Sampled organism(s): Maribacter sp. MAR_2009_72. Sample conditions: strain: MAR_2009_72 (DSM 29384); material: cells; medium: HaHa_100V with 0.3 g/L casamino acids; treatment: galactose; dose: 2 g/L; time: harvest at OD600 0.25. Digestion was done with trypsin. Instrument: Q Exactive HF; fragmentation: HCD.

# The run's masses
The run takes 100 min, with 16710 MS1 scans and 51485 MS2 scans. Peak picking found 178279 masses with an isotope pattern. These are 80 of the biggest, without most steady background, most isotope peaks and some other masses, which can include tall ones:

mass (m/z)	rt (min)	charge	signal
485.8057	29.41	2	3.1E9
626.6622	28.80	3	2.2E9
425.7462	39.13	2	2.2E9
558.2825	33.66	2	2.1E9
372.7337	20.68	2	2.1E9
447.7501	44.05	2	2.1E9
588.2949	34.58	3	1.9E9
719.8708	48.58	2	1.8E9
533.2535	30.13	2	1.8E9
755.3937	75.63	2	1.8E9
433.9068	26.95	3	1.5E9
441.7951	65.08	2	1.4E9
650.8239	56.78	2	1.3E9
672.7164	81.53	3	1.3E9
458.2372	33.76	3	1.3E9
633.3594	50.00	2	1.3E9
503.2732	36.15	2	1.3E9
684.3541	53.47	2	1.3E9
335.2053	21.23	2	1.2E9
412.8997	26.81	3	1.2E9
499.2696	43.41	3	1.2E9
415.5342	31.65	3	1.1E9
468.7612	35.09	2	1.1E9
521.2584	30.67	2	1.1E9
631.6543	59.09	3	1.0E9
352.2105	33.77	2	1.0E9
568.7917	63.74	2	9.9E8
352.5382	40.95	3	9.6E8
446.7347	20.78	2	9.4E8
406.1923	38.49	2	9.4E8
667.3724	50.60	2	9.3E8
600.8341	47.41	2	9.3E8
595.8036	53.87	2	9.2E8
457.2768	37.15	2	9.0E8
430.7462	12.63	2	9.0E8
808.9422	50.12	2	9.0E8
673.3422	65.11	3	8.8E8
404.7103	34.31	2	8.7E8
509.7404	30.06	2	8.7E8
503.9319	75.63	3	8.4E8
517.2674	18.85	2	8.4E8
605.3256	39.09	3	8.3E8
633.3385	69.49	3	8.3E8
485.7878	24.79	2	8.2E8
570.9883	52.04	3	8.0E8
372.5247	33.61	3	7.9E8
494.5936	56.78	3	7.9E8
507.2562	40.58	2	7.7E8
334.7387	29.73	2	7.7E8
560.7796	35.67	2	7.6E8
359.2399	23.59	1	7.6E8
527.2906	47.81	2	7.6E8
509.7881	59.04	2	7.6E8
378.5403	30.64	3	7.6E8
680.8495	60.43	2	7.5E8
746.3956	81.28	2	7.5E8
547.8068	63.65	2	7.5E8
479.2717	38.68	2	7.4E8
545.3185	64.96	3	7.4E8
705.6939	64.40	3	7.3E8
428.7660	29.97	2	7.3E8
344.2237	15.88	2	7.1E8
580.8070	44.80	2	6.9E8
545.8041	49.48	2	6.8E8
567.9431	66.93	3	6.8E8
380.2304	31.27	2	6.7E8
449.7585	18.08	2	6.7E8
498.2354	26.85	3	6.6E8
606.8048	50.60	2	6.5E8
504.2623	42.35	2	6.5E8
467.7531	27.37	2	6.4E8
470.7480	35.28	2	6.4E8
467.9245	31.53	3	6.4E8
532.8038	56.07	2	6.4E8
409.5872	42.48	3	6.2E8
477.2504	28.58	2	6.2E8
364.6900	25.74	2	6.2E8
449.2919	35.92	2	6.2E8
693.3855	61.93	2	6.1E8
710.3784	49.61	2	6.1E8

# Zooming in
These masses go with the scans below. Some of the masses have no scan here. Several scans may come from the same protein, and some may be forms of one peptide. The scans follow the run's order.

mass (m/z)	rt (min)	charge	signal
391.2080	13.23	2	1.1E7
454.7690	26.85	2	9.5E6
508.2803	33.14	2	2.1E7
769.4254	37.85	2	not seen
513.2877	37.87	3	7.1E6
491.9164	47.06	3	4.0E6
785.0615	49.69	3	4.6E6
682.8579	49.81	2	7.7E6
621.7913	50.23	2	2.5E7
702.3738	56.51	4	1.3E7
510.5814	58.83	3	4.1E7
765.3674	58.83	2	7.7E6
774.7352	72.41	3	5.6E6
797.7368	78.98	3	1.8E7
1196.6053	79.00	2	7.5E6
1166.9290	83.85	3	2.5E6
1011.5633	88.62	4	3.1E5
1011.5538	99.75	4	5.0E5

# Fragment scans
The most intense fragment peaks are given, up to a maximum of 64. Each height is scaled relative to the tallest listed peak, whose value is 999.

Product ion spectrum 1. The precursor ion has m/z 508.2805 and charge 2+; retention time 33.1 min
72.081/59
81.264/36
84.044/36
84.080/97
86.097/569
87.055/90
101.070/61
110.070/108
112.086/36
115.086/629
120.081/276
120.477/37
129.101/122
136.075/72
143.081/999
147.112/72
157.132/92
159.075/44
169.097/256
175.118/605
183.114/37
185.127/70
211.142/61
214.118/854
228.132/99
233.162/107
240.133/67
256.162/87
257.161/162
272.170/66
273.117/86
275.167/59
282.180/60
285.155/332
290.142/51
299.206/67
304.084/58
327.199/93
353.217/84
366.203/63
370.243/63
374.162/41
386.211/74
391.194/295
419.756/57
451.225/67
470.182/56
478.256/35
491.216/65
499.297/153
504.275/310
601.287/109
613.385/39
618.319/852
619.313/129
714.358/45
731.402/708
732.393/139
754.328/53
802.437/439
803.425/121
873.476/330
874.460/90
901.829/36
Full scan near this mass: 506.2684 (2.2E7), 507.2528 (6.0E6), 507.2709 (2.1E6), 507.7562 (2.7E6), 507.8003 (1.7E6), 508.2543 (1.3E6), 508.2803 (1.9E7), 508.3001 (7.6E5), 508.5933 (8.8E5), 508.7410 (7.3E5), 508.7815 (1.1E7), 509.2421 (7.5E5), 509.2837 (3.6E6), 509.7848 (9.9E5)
Peak labels: b2 = 143.081; b3 = 214.118; y5 = 618.319; y6 = 731.402; a2 = 115.086; y1 = 175.118; Imm-L/I = 86.097; y7 = 802.437; b4 = 285.155; y8 = 873.476; y4 = 504.275; y3 = 391.194; a4 = 257.161; y5-17 = 601.287; internal-LN = 228.132; internal-AAAL = 327.199; internal-AL-28 = 157.132; Imm-N = 87.055; internal-AAL = 256.162; y2-17 = 273.117; internal-AL = 185.127; y6^2 = 366.203; y2 = 290.142; y3-17 = 374.162; Imm-R-17 = 112.086
Call: AAAALNLTDR
Probability: 99%

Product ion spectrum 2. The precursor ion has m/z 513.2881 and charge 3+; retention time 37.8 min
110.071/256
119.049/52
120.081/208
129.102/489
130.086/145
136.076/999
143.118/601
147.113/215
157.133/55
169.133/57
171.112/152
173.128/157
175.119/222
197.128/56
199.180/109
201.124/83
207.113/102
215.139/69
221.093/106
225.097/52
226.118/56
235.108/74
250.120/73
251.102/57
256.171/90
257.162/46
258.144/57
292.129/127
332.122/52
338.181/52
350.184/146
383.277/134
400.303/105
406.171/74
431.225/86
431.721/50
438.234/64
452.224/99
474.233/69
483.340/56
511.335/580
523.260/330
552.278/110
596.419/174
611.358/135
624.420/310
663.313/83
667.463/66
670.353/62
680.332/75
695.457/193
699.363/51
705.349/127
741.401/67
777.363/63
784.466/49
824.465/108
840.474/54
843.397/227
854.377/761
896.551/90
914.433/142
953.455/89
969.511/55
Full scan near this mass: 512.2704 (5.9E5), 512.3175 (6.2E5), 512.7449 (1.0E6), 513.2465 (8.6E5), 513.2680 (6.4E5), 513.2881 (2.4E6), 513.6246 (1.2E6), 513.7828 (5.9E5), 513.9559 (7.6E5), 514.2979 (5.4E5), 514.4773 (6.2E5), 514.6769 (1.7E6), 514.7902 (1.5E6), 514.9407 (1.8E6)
Peak labels: Imm-Y = 136.076; b4 = 511.335; y1-18 = 129.102; b5 = 624.420; y6 = 843.397; y1 = 147.113; b6 = 695.457; y1-17 = 130.086; y7 = 914.433; b3 = 383.277; y4 = 552.278; b4^2 = 256.171; y5-17 = 663.313; y5 = 680.332; internal-YQN = 406.171; a6 = 667.463; y3 = 438.234; y2-17 = 258.144; a4 = 483.340; y2-18 = 257.162
Call: RLLQIAYQNYQK
Probability: 99%

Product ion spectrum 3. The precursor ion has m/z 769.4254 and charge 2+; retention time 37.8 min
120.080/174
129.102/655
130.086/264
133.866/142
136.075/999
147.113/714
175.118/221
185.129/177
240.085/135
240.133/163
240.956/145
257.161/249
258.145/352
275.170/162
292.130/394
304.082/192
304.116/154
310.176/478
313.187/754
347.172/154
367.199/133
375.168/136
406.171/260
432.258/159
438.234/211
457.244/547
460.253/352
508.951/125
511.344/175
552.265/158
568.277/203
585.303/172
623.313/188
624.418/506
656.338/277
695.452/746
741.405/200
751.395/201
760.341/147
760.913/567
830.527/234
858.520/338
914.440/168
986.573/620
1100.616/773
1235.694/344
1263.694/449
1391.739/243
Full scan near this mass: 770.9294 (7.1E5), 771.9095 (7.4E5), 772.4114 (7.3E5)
Same neutral mass as scan 2, at another charge and at about the same time. Shared peaks include that scan's b5, b6, y1, y3 and y7.
Peak labels: Imm-Y = 136.075; b9 = 1100.616; internal-QIA = 313.187; b6 = 695.452; y1 = 147.113; y1-18 = 129.102; b8 = 986.573; precursor-17^2 = 760.913; b5 = 624.418; b10 = 1263.694; internal-YQ = 292.130; y2-17 = 258.145; a10 = 1235.694; b7 = 858.520; y1-17 = 130.086; internal-YQN = 406.171; y2-18 = 257.161; b11 = 1391.739; a7 = 830.527; y3 = 438.234; internal-IA = 185.129; y7 = 914.440; y2 = 275.170
Call: RLLQIAYQNYQK
Probability: 99%

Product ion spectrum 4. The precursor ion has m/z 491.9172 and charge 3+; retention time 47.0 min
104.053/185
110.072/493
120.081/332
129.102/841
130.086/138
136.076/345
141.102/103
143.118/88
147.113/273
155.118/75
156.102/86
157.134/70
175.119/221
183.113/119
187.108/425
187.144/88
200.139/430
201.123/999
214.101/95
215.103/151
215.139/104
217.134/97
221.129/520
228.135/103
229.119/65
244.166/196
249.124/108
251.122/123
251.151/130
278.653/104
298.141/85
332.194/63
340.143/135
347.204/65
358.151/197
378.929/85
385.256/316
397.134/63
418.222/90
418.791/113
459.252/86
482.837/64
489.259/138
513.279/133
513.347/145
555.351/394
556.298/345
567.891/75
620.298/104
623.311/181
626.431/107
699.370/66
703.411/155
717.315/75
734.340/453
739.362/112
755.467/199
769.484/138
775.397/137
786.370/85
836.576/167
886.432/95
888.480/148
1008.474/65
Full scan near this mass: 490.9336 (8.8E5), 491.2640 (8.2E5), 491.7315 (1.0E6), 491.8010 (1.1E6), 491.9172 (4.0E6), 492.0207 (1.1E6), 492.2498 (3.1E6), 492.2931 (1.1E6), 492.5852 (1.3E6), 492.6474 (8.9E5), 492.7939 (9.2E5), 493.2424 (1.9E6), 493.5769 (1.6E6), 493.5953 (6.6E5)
Peak labels: a2 = 201.123; y1-18 = 129.102; Imm-H = 110.072; y2-18 = 200.139; Imm-Y = 136.076; y1 = 147.113; internal-GYH = 358.151; y11^2 = 623.311; y8 = 888.480; y1-17 = 130.086; y7 = 775.397; y9^2 = 513.279; b2 = 229.119; y3 = 332.194
Call: DIGYHLNLTDNAK
Probability: 99%
Probable second peptide in the scan: TFNMAGWR, charge 2, m/z 491.73; its peaks: y1 = 175.119; b2 = 249.124; y3 = 418.222; y4 = 489.259; y5 = 620.298; y6 = 734.340

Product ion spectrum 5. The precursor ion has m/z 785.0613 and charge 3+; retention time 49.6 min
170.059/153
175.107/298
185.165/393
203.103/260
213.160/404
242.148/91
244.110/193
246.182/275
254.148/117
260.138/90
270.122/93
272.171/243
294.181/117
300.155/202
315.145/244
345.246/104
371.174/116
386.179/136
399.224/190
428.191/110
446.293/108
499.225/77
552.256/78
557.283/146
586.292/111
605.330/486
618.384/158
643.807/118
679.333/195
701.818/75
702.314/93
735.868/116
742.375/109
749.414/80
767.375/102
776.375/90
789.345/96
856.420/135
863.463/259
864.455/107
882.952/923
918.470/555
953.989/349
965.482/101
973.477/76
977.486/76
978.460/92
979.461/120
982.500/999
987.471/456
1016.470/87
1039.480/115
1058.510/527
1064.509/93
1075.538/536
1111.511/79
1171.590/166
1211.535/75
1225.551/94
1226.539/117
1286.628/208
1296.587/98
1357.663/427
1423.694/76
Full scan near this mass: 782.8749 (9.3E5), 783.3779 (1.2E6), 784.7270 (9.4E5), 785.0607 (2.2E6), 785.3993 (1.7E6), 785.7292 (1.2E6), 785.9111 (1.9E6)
Peak labels: y18^2 = 982.500; y15^2 = 882.952; y16^2 = 918.470; y19^2 = 1075.538; b9-17 = 987.471; y17^2 = 953.989; a2 = 175.107; y2 = 246.182; b2 = 203.103; y8 = 863.463; internal-WGA = 315.145; internal-WG = 244.110; y6 = 618.384; internal-WGAA = 386.179; b3-18 = 371.174; b4-18 = 428.191; y4 = 446.293; y3 = 345.246; b5-18 = 499.225
Call: TTWGAAPYRDQEINMTATVVK selected as M+1
Probability: 99%

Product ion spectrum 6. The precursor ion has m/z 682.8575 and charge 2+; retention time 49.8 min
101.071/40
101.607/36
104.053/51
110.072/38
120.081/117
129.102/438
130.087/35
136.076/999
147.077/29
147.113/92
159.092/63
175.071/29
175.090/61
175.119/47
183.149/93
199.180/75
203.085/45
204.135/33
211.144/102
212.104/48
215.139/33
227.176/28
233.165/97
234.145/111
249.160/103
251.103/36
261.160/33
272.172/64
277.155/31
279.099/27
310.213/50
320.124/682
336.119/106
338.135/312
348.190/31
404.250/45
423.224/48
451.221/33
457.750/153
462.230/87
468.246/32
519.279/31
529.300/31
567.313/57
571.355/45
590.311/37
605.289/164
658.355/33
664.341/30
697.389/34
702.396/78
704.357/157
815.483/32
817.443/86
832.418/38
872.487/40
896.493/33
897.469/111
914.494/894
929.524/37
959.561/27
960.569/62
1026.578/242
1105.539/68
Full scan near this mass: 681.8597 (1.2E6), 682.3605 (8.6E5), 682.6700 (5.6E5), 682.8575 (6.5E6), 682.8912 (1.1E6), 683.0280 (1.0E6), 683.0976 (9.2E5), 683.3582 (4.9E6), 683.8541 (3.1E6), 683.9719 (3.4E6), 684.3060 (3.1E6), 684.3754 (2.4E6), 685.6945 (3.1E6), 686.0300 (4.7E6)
Peak labels: Imm-Y = 136.076; y8 = 914.494; b3-18 = 320.124; y1-18 = 129.102; b3 = 338.135; y5 = 605.289; y6 = 704.357; y8^2 = 457.750; y8-17 = 897.469; y2 = 234.145; internal-YL-28 = 249.160; internal-LP = 211.144; internal-LP-28 = 183.149; y1 = 147.113; y4 = 462.230; y7 = 817.443; internal-PLVE[Methyl]N = 567.313; internal-PLV = 310.213; a4 = 423.224; internal-SY = 251.103; y1-17 = 130.087; b4 = 451.221; y3 = 348.190; internal-YL = 277.155; b2 = 175.071; a2 = 147.077
Call: SSYLPLVE[Methyl]NNSK
Probability: 90%

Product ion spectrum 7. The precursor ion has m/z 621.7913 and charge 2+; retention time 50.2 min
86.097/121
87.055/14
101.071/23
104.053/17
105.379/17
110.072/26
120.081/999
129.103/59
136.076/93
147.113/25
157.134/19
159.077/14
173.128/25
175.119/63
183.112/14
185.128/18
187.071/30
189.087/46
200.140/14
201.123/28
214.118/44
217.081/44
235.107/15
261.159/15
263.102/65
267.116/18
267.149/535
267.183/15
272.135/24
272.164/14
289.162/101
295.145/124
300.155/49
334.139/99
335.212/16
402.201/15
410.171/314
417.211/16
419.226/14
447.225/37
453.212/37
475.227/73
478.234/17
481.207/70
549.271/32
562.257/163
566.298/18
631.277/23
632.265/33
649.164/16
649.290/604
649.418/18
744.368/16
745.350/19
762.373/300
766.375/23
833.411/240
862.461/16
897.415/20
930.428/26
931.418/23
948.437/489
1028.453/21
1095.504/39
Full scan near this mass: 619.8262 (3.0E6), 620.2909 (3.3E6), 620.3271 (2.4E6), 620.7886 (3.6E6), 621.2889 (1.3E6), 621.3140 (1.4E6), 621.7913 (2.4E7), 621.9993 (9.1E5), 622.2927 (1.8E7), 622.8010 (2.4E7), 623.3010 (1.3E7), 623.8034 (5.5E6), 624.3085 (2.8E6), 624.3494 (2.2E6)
Peak labels: Imm-F = 120.081; y6 = 649.290; a2 = 267.149; y9 = 948.437; b3 = 410.171; y7 = 762.373; y8 = 833.411; y5 = 562.257; b2 = 295.145; Imm-L/I = 86.097; y2 = 289.162; internal-FDA = 334.139; y4 = 475.227; b4 = 481.207; internal-FD = 263.102; y1 = 175.119; internal-DAL = 300.155; y10 = 1095.504; internal-FDAL = 447.225; a4 = 453.212; y6-17 = 632.265; internal-DA = 187.071; internal-LS = 201.123; y9-18 = 930.428; internal-LS-28 = 173.128; y2-17 = 272.135; y6-18 = 631.277; y9-17 = 931.418; internal-AL-28 = 157.134; y7-17 = 745.350; internal-AL = 185.128; y7-18 = 744.368; y8^2 = 417.211; internal-FD-28 = 235.107; internal-DA-28 = 159.077; internal-LS-18 = 183.112; Imm-N = 87.055
Call: FFDALSSGENR
Probability: 99%

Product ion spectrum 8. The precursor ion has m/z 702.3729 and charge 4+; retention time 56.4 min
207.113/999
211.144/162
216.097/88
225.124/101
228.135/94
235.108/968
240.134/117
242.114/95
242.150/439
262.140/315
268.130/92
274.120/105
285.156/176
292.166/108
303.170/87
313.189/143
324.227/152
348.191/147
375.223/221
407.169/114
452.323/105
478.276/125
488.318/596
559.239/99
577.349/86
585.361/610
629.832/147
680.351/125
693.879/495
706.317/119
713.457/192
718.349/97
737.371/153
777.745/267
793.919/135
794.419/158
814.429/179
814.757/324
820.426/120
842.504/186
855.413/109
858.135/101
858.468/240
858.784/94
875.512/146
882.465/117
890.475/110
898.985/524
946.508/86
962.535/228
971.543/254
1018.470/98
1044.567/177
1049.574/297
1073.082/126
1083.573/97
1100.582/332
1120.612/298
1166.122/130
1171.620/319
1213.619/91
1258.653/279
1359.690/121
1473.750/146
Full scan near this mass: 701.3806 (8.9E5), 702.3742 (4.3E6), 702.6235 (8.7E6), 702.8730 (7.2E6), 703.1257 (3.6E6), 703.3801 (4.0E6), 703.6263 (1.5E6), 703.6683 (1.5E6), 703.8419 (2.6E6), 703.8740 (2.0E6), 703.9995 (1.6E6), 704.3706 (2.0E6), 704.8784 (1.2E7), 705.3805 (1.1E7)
Peak labels: a2 = 207.113; b2 = 235.108; y5 = 585.361; y16^2 = 898.985; internal-IQ = 242.150; y9 = 1100.582; y10 = 1171.620; y2 = 262.140; y11 = 1258.653; y20^3 = 777.745; y8 = 971.543; y22^3 13C = 858.468; y3 = 375.223; y6 = 713.457; y7 = 842.504; y18^2 = 1044.567; internal-PI = 211.144; y14^2 13C = 794.419; y13^2 = 737.371; internal-PIL = 324.227; b3 = 348.191; y11^2 = 629.832; y13 = 1473.750; internal-AIQ = 313.189; y14^2 = 793.919; y20^2 = 1166.122; y19^2 = 1073.082; y12^2 = 680.351; y12 = 1359.690; y21^3 = 820.426; internal-WGY = 407.169; y16-17^2 = 890.475; internal-YK = 292.166; internal-KPIL = 452.323; y22^3 = 858.135; internal-LN = 228.135; internal-NT = 216.097
Call: YAIQWGYKPILNTSAEEEKPILDK
Probability: 99%
Probable second peptide in the scan: QGVASSGQIVFGVR, charge 2, m/z 702.88; its peaks: b3 = 285.156; y4 = 478.276; y5 = 577.349; y8 = 875.512; y10 = 1049.574; y11 = 1120.612

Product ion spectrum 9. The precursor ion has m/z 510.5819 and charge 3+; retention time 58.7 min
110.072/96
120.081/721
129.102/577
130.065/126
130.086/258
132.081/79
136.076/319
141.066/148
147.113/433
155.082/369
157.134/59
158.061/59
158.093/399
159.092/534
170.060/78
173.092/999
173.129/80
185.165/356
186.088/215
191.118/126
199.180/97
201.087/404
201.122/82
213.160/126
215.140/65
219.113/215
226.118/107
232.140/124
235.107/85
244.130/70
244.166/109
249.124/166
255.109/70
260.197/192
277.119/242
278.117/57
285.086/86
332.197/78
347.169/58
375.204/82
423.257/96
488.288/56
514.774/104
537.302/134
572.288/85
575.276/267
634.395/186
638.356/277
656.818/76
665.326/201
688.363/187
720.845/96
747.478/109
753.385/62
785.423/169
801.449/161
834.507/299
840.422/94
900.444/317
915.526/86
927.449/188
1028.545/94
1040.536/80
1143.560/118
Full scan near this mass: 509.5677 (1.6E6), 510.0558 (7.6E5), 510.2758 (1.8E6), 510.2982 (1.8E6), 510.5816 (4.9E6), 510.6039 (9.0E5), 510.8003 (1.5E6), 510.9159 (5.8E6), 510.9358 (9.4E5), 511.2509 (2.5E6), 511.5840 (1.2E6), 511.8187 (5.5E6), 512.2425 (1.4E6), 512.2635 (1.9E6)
Peak labels: a2 = 173.092; Imm-F = 120.081; y1-18 = 129.102; Imm-W = 159.092; y1 = 147.113; b2 = 201.087; Imm-Y = 136.076; y7 = 900.444; y5 = 638.356; y1-17 = 130.086; y10^2 = 665.326; y2 = 260.197; y6 = 785.423; internal-FT = 249.124; y4 = 537.302; y9 = 1143.560; y8^2 = 514.774; y3 = 423.257; y11-18^2 = 720.845; y8 = 1028.545; y9^2 = 572.288; y10-17^2 = 656.818; internal-DK = 244.130
Call: AEWDKDFTNYLK
Probability: 99%

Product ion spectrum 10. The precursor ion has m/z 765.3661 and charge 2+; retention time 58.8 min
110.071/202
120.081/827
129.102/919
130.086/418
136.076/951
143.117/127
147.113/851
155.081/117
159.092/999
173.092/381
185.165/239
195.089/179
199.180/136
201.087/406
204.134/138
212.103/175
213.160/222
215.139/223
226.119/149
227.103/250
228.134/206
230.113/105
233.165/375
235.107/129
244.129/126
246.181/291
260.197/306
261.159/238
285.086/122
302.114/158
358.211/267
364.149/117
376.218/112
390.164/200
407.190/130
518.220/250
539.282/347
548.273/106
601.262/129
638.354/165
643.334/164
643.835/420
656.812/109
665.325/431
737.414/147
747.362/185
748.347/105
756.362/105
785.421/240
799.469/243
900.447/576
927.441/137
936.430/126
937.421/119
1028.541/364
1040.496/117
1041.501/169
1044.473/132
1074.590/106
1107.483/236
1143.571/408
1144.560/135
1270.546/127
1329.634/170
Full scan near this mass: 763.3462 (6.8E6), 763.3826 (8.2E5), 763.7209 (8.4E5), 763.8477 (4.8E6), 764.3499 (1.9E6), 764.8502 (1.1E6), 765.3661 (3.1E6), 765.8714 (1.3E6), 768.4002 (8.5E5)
Same neutral mass as scan 9, in a different charge state and at about the same time. Recurring here: scan 9's y1, y2, y5, y6, y7, y8, y9 and y10^2.
Peak labels: Imm-W = 159.092; Imm-Y = 136.076; y1-18 = 129.102; y1 = 147.113; Imm-F = 120.081; y7 = 900.447; y10^2 = 665.325; y1-17 = 130.086; y9 = 1143.571; b2 = 201.087; a2 = 173.092; y8 = 1028.541; y2 = 260.197; y6 = 785.421; b9 = 1107.483; y10 = 1329.634; y5 = 638.354; internal-WD = 302.114; b10 = 1270.546; internal-DK = 244.129; internal-DFT = 364.149; y10-17^2 = 656.812; precursor-18^2 = 756.362
Call: AEWDKDFTNYLK
Probability: 99%

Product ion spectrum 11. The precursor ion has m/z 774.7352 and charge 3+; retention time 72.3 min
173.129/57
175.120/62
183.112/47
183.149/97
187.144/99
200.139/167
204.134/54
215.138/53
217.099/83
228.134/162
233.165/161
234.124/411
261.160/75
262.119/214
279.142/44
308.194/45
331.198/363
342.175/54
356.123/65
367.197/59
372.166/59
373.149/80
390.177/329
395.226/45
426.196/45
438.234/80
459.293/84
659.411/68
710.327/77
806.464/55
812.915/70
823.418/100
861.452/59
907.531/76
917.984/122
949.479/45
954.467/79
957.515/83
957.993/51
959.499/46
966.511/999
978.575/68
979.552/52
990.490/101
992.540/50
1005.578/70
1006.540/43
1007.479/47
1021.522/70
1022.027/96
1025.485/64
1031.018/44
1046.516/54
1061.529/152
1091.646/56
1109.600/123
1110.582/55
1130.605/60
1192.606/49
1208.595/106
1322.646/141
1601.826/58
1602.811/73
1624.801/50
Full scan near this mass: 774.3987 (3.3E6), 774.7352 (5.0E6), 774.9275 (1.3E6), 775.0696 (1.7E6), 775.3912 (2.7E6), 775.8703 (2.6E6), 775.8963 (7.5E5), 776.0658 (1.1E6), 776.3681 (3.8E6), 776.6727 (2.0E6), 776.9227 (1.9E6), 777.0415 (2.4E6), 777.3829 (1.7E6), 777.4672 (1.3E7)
Peak labels: y18^2 = 966.511; a2 = 234.124; y3 = 331.198; b3 = 390.177; b2 = 262.119; y10 = 1109.600; y17^2 = 917.984; b8-18 = 823.418; y19-17^2 = 1022.027; y4 = 459.293; y18-18^2 = 957.515; b3-17 = 373.149; y8 = 907.531; y15^2 = 812.915; y6 = 659.411; b3-18 = 372.166; y18-17^2 = 957.993; y7-17^2 = 395.226
Call: NFQPPISGEEIMATFSLKPSK selected as M+1
Probability: 99%

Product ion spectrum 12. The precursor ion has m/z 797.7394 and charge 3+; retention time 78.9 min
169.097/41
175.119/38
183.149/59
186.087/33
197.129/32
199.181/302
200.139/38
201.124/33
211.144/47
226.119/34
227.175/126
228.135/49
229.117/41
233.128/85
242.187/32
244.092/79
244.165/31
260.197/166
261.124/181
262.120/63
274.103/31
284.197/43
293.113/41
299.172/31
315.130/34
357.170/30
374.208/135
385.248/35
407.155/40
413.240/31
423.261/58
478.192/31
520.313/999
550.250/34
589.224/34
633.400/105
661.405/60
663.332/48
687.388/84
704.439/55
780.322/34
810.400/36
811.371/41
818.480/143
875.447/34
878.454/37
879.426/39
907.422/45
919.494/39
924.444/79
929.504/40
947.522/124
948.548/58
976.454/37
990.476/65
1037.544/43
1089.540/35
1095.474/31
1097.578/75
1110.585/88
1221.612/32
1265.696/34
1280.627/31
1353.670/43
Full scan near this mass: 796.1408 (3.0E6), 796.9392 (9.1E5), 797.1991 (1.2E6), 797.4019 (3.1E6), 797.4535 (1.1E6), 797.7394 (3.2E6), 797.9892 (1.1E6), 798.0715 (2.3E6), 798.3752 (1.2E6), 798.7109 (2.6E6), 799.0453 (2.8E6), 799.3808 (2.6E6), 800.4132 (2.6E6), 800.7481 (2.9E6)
Peak labels: y4 = 520.313; a2 = 199.181; internal-PY = 261.124; y2 = 260.197; y7 = 818.480; internal-IPY = 374.208; b2 = 227.175; y8 = 947.522; y5 = 633.400; y9 = 1110.585; internal-PY-28 = 233.128; b8 = 924.444; internal-DQ = 244.092; internal-FN = 262.120; internal-IP-28 = 183.149; y3 = 423.261; y6 = 704.439; internal-NL = 228.135; b6 = 663.332; internal-IP = 211.144; b8-17 = 907.422; b3 = 284.197; y11 = 1353.670; b9 = 1037.544; internal-YE = 293.113; internal-LD = 229.117; y8-18 = 929.504; internal-DQY = 407.155; internal-NL-28 = 200.139; b7 = 810.400; a4 = 385.248; internal-ENA = 315.130; internal-NA = 186.087; internal-LD-28 = 201.124; y2-18 = 242.187; y10-17 = 1221.612; internal-NAI = 299.172; internal-YENA = 478.192; b11 = 1280.627; internal-GES = 274.103; b4 = 413.240
Call: IIGESYFNLDQYENAIPYLK selected as M+1
Probability: 99%

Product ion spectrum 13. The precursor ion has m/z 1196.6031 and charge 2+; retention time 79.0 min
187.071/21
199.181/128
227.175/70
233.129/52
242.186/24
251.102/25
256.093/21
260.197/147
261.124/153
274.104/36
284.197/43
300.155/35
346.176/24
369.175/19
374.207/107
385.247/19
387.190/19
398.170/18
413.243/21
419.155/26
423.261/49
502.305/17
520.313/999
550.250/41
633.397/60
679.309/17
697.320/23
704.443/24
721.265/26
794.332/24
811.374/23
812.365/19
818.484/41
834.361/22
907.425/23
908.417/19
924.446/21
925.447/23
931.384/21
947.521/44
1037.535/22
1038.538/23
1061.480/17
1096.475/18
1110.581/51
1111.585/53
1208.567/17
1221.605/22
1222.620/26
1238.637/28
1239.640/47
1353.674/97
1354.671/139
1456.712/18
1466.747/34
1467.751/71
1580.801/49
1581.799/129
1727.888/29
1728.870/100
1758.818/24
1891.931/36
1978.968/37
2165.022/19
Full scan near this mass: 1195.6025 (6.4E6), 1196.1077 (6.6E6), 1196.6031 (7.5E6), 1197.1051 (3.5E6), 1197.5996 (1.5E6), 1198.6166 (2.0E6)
Peak labels: y4 = 520.313; internal-PY = 261.124; y2 = 260.197; y11 13C = 1354.671; y13 13C = 1581.799; a2 = 199.181; internal-IPY = 374.207; y11 = 1353.674; y12 13C = 1467.751; b2 = 227.175; y5 = 633.397; y9 13C = 1111.585; internal-PY-28 = 233.129; y9 = 1110.581; y13 = 1580.801; y3 = 423.261; y10 13C = 1239.640; y8 = 947.521; b3 = 284.197; y7 = 818.484; internal-GES = 274.104; internal-IGE = 300.155; y12 = 1466.747; y14 = 1727.888; y10 = 1238.637; internal-SY = 251.102; y2-18 = 242.186; y6 = 704.443; b9 13C = 1038.538; b8-17 = 907.425; b8 13C = 925.447; b9 = 1037.535; y10-17 = 1221.605; b8 = 924.446; b4 = 413.243; internal-GE = 187.071; internal-GES-18 = 256.093; internal-IGES = 387.190; a4 = 385.247; internal-SYF = 398.170; y4-18 = 502.305
Call: IIGESYFNLDQYENAIPYLK selected as M+2
Probability: 90%
Other contenders: IIGESYFNLDQ[Deamidated]YENAIPYLK selected as M+1, 5%
Either deamidation, or the instrument picked a heavier isotope.

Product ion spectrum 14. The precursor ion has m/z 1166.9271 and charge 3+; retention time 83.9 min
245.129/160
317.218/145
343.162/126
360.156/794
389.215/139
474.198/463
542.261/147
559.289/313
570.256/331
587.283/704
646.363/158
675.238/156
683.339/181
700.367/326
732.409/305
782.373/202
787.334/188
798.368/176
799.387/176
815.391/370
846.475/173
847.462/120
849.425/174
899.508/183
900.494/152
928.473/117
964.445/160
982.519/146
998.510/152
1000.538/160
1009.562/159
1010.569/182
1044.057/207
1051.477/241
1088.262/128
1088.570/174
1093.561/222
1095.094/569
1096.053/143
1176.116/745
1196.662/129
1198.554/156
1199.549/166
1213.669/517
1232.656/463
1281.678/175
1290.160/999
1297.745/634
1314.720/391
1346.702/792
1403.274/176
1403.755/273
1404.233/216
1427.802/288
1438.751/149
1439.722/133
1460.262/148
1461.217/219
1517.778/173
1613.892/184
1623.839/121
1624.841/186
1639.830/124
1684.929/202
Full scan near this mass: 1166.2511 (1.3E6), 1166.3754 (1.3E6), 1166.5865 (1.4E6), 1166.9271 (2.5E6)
Peak labels: y23^2 = 1290.160; internal-PFD = 360.156; y24^2 = 1346.702; y21^2 = 1176.116; internal-PFDNL = 587.283; y11 = 1213.669; internal-PFDN = 474.198; y22^2 = 1232.656; y12 = 1314.720; internal-PFDNLI = 700.367; y7 = 732.409; y13 = 1427.802; y29^3 = 1093.561; y19^2 = 1044.057; y15 = 1684.929; b7-18 = 787.334; y14 = 1613.892; y16^2 = 899.508; y25^2 = 1403.274; y27^2 = 1517.778; y18^2 = 1000.538; b6-17 = 675.238; y26^2 = 1460.262; y3 = 317.218; y11-17 = 1196.662; internal-DNL = 343.162; y29^2 = 1639.830
Call: SMPFDNLIDLYTSSDIAWLTPIRDGMNLVAK selected as M+2
Probability: 99%

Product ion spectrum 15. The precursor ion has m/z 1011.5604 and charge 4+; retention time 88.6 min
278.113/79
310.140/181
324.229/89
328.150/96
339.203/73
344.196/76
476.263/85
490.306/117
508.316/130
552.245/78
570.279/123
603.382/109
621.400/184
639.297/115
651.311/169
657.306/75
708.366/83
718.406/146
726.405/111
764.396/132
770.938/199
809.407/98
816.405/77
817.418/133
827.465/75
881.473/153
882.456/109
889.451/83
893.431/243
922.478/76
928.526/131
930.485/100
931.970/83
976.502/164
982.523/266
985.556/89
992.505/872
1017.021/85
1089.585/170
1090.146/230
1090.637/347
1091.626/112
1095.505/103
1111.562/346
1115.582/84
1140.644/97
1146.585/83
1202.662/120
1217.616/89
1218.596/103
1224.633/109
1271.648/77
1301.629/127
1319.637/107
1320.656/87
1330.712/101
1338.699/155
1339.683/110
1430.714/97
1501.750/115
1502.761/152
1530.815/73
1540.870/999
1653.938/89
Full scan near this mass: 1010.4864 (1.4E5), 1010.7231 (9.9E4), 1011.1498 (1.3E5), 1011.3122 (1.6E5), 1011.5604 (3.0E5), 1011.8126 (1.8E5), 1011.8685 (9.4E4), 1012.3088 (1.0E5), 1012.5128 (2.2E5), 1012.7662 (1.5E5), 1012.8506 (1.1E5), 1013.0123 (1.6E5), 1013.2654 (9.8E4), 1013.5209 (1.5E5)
Peak labels: y13 = 1540.870; b9 = 992.505; b8 = 893.431; y19^2 = 1090.146; y13^2 = 770.938; internal-PET-18 = 310.140; y9 = 1089.585; b6 = 651.311; y8 = 976.502; b7 = 764.396; y16^2 = 928.526; b12-18 = 1301.629; internal-PETLE = 570.279; y10 = 1202.662; y6 = 726.405; b12 = 1319.637; b11 = 1218.596; y11 = 1330.712; y20^2 = 1140.644; internal-PET = 328.150; internal-PLL = 324.229; y14 = 1653.938; y4 = 476.263; b17^2 = 931.970; b5 = 552.245; internal-PETLES = 657.306; y14^2 = 827.465; internal-PLQ = 339.203
Call: DLADHVIEVPETLESLTPLLTTIPLQLLSYHIAVMR selected as M+2
Probability: 99%

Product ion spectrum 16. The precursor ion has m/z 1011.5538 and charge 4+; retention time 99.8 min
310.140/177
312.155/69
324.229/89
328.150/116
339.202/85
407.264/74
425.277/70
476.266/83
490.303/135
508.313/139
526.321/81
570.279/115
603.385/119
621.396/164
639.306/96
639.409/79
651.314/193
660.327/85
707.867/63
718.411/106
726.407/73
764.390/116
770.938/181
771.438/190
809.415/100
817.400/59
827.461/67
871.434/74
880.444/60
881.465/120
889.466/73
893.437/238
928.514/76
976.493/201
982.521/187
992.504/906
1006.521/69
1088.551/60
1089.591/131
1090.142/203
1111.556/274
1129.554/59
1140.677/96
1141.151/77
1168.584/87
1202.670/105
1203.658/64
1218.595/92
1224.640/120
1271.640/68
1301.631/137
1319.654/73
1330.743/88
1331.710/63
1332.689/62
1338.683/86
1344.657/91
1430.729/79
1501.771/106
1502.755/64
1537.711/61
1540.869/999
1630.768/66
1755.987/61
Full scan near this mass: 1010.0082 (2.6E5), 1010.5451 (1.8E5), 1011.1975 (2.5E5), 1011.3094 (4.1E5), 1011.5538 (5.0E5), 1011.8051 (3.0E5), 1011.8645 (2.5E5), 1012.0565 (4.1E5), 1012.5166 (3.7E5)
Peak labels: y13 = 1540.869; b9 = 992.504; b8 = 893.437; y19^2 = 1090.142; y8 = 976.493; b6 = 651.314; y13^2 13C = 771.438; y13^2 = 770.938; internal-PET-18 = 310.140; b12-18 = 1301.631; y9 = 1089.591; b16^2 = 881.465; b7 = 764.390; internal-PET = 328.150; internal-PETLE = 570.279; y10 = 1202.670; y20^2 = 1140.677; b11 = 1218.595; internal-PLL = 324.229; y11 = 1330.743; internal-PLQ = 339.202; b12^2 = 660.327; y4 = 476.266; internal-PLLTT = 526.321; internal-PLLTTI = 639.409; y16^2 = 928.514; y6 = 726.407; b12 = 1319.654; y7 = 889.466; internal-LTPL = 425.277; b15-18 = 1630.768; b13-18^2 = 707.867
Call: DLADHVIEVPETLESLTPLLTTIPLQLLSYHIAVMR selected as M+2
Probability: 90%

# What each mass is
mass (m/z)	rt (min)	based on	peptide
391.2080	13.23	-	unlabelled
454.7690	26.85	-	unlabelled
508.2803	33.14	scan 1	AAAALNLTDR
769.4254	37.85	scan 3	RLLQIAYQNYQK
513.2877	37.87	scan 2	RLLQIAYQNYQK
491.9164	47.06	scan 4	DIGYHLNLTDNAK
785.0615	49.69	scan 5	TTWGAAPYRDQEINMTATVVK selected as M+1
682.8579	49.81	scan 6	SSYLPLVE[Methyl]NNSK
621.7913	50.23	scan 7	FFDALSSGENR
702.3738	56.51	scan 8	YAIQWGYKPILNTSAEEEKPILDK
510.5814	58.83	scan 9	AEWDKDFTNYLK
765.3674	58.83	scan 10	AEWDKDFTNYLK
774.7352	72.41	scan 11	NFQPPISGEEIMATFSLKPSK selected as M+1
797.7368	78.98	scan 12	IIGESYFNLDQYENAIPYLK selected as M+1
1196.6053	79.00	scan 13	IIGESYFNLDQYENAIPYLK selected as M+2
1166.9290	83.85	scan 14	SMPFDNLIDLYTSSDIAWLTPIRDGMNLVAK selected as M+2
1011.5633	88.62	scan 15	DLADHVIEVPETLESLTPLLTTIPLQLLSYHIAVMR selected as M+2
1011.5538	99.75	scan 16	DLADHVIEVPETLESLTPLLTTIPLQLLSYHIAVMR selected as M+2